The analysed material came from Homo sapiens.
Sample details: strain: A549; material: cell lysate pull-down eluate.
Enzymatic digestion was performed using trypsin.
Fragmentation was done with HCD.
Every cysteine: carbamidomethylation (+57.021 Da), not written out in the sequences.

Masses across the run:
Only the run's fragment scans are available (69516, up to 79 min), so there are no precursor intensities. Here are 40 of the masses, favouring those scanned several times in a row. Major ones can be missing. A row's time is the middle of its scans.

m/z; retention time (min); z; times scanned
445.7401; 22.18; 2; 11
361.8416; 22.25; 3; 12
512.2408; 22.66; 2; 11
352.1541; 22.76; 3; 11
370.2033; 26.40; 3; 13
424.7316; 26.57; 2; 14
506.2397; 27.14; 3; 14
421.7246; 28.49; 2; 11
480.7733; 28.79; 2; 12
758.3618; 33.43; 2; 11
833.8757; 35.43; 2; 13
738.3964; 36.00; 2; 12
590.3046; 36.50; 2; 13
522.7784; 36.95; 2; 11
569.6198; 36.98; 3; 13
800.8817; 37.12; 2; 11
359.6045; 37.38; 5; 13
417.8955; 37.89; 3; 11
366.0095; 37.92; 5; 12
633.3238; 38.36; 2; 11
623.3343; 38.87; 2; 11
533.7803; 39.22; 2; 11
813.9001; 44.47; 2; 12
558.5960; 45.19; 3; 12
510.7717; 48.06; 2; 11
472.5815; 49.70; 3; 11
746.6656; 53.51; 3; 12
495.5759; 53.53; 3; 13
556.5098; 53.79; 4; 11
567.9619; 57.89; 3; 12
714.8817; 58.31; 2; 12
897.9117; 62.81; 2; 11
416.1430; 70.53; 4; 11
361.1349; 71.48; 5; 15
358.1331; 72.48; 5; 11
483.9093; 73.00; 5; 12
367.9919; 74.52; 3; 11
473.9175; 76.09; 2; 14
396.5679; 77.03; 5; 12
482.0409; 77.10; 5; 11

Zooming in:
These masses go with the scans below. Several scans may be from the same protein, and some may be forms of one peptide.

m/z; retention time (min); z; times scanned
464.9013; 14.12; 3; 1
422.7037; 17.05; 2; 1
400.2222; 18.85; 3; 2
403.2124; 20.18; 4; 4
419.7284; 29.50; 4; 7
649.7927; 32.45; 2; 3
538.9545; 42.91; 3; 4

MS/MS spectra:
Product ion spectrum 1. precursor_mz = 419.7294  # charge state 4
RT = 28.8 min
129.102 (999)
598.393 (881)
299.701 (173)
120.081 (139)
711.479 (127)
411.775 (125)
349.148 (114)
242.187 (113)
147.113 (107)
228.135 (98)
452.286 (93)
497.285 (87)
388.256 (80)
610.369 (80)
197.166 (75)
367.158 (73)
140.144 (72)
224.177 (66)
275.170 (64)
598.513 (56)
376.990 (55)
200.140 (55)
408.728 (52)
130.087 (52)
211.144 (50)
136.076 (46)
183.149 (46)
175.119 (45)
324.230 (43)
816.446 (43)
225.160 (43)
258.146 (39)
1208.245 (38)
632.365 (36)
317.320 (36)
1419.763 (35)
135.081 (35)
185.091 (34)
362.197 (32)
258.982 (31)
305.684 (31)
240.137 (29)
Peak identities:
120.081 immonium F
129.102 y1-H2O
130.087 y1-NH3
147.113 y1
224.177 b2-H2O
225.160 b2-NH3
242.187 b2
408.728 y7++
632.365 y5
816.446 y7
Match: IKEENFVSPKEEVK
Est. probability: 80%
Other contenders: -
From: Insulin-like growth factor 2 mRNA-binding protein 3 (IGF2BP3, O00425), if the peptide is right

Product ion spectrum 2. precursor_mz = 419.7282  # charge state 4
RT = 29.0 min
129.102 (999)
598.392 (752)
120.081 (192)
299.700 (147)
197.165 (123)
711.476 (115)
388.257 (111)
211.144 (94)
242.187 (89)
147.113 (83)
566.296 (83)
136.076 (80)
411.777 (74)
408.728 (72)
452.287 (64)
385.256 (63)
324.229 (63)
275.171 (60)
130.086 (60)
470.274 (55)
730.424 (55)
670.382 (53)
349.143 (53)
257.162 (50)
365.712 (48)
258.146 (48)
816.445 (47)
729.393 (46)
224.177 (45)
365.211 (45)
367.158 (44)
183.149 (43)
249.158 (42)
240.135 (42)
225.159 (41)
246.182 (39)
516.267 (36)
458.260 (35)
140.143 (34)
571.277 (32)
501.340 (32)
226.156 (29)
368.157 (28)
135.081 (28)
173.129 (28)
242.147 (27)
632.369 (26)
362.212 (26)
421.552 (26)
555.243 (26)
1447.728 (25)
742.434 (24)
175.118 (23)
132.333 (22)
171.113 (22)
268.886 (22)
Peak identities:
129.102 b2++
130.086 y1-NH3
147.113 y1
242.187 y2-H2O
299.700 y5++
365.211 b6++
408.728 b7++
452.287 internal PQII
501.340 y4
598.392 y5
816.445 b7
Match: KKSQAWSDM(+15.99)PQIIK
Est. probability: 90%
Other contenders: IKEENFVSPKEEVK (5%)
From: CRACD-like protein (CRACDL, Q6NV74)

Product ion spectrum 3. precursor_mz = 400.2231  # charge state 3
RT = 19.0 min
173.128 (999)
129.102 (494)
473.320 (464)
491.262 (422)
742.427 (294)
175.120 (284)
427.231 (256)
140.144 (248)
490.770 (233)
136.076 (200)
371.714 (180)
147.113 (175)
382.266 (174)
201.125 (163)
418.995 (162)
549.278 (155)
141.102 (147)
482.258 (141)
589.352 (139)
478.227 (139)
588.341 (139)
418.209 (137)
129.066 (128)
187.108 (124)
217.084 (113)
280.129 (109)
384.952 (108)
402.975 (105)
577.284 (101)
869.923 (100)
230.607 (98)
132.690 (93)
Peak identities:
129.102 y1-H2O
147.113 y1
173.128 a2
201.125 b2
371.714 y7++
427.231 y8-NH3++
473.320 y4
490.770 y9-H2O++
491.262 y9-NH3++
588.341 y5
742.427 y7
Match: SLQQGPDGLRK
Est. probability: 80%
Other contenders: -
From: TRIO and F-actin-binding protein (TRIOBP, Q9H2D6), if the peptide is right

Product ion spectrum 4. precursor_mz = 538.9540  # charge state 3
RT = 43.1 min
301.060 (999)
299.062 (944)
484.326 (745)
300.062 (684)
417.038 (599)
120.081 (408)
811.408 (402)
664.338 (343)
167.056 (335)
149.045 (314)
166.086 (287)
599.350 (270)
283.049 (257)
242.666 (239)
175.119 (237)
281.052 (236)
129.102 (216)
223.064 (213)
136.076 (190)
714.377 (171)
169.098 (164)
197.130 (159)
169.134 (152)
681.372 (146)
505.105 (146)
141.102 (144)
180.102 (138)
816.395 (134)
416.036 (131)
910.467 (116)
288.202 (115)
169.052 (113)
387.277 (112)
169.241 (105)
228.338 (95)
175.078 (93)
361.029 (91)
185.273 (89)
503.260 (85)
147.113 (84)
Peak identities:
120.081 immonium F
175.119 y1
242.666 y4++
288.202 y2
387.277 y3
484.326 y4
599.350 y5
664.338 b12++
681.372 b6-H2O
714.377 y6
Match: IFHTVTTTDDPVIR
Est. probability: 90%
Other contenders: -
From: Eukaryotic translation initiation factor 3 subunit D (EIF3D, O15371)

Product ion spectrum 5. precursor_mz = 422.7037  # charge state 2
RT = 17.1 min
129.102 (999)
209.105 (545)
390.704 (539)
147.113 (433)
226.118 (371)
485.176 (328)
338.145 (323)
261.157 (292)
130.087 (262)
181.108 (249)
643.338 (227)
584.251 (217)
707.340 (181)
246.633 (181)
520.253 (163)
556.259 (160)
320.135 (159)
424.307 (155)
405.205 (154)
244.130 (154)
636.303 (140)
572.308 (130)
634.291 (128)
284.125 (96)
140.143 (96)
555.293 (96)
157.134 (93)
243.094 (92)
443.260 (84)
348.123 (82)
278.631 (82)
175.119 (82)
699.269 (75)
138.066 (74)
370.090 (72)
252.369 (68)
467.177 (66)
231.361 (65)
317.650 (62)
Peak identities:
129.102 y1-H2O
130.087 y1-NH3
147.113 y1
181.108 a2
209.105 b2
243.094 b4++
244.130 y2-NH3
261.157 y2
348.123 internal AM(+15.99)E
390.704 p-CH4SO++
467.177 b4-H2O
485.176 b4
520.253 b5-CH4SO
556.259 a5
572.308 y5-CH4SO
584.251 b5
634.291 b6-CH4SO
636.303 y5
643.338 y6-CH4SO
707.340 y6
Match: HAM(+15.99)EVNK
Est. probability: 98%
Other contenders: -
From: Nebulette (NEBL, O76041)

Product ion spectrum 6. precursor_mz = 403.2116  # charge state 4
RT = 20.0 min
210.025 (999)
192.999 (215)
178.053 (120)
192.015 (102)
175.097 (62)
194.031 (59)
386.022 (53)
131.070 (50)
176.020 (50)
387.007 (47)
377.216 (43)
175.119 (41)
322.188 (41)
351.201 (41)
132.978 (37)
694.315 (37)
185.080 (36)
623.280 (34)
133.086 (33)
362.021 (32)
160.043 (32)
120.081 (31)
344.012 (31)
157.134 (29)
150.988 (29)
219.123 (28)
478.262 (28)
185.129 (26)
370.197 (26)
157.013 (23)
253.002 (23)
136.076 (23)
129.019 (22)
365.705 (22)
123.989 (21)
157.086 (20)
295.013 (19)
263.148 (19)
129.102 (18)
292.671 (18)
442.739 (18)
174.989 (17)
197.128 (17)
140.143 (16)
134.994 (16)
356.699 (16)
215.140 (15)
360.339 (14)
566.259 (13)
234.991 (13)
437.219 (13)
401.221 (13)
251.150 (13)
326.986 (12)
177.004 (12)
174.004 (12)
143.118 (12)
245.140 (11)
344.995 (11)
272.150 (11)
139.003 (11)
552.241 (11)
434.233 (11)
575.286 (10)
Peak identities:
175.119 y1
251.150 b2
292.671 b5-H2O++
356.699 b6-H2O++
365.705 b6++
370.197 b3-H2O
377.216 y3
401.221 b7++
442.739 b8-H2O++
478.262 y4
Match: HIHITQATETTTTR
Est. probability: 90%
Other contenders: -
From: Clathrin interactor 1 (CLINT1, Q14677)

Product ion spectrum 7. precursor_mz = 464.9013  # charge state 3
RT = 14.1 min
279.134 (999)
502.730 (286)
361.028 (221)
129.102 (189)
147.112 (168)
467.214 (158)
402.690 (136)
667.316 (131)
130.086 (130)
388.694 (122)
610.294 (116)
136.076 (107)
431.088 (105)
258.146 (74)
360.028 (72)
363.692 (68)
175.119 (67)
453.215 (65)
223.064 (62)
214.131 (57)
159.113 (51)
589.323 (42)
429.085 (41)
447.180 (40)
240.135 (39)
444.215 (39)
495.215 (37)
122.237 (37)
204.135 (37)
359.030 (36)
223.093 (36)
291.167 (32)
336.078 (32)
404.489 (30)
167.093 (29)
Peak identities:
129.102 y1-H2O
130.086 y1-NH3
147.112 y1
214.131 b2
258.146 y2-H2O
363.692 y6++
402.690 b8++
467.214 b9++
502.730 b10++
589.323 y5
610.294 b6
667.316 b7
Match: RGPPSDGHEALEK
Est. probability: 99%
Other contenders: -
From: TRIO and F-actin-binding protein (TRIOBP, Q9H2D6)

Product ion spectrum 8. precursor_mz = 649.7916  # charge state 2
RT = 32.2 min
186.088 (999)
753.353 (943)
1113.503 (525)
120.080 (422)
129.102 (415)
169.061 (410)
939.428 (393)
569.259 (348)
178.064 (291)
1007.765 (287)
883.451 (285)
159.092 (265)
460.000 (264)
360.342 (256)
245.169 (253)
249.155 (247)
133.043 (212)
Peak identities:
120.080 immonium F
159.092 immonium W
169.061 b2-NH3
186.088 b2
753.353 y7
939.428 y8
1113.503 y10
Match: GQSSWGTGESFR
Est. probability: 85%
Other contenders: -
From: Lamin-B2 (LMNB2, Q03252)

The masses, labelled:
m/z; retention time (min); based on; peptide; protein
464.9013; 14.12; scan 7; RGPPSDGHEALEK; TRIOBP
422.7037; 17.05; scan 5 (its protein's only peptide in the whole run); HAM(+15.99)EVNK; NEBL (rests on one peptide)
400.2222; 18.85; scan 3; SLQQGPDGLRK (uncertain); TRIOBP, if the peptide is right
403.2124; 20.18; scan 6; HIHITQATETTTTR; CLINT1
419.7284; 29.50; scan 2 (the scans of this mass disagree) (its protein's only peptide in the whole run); KKSQAWSDM(+15.99)PQIIK; CRACDL (rests on one peptide)
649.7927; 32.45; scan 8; GQSSWGTGESFR; LMNB2
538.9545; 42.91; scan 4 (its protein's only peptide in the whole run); IFHTVTTTDDPVIR; EIF3D (rests on one peptide)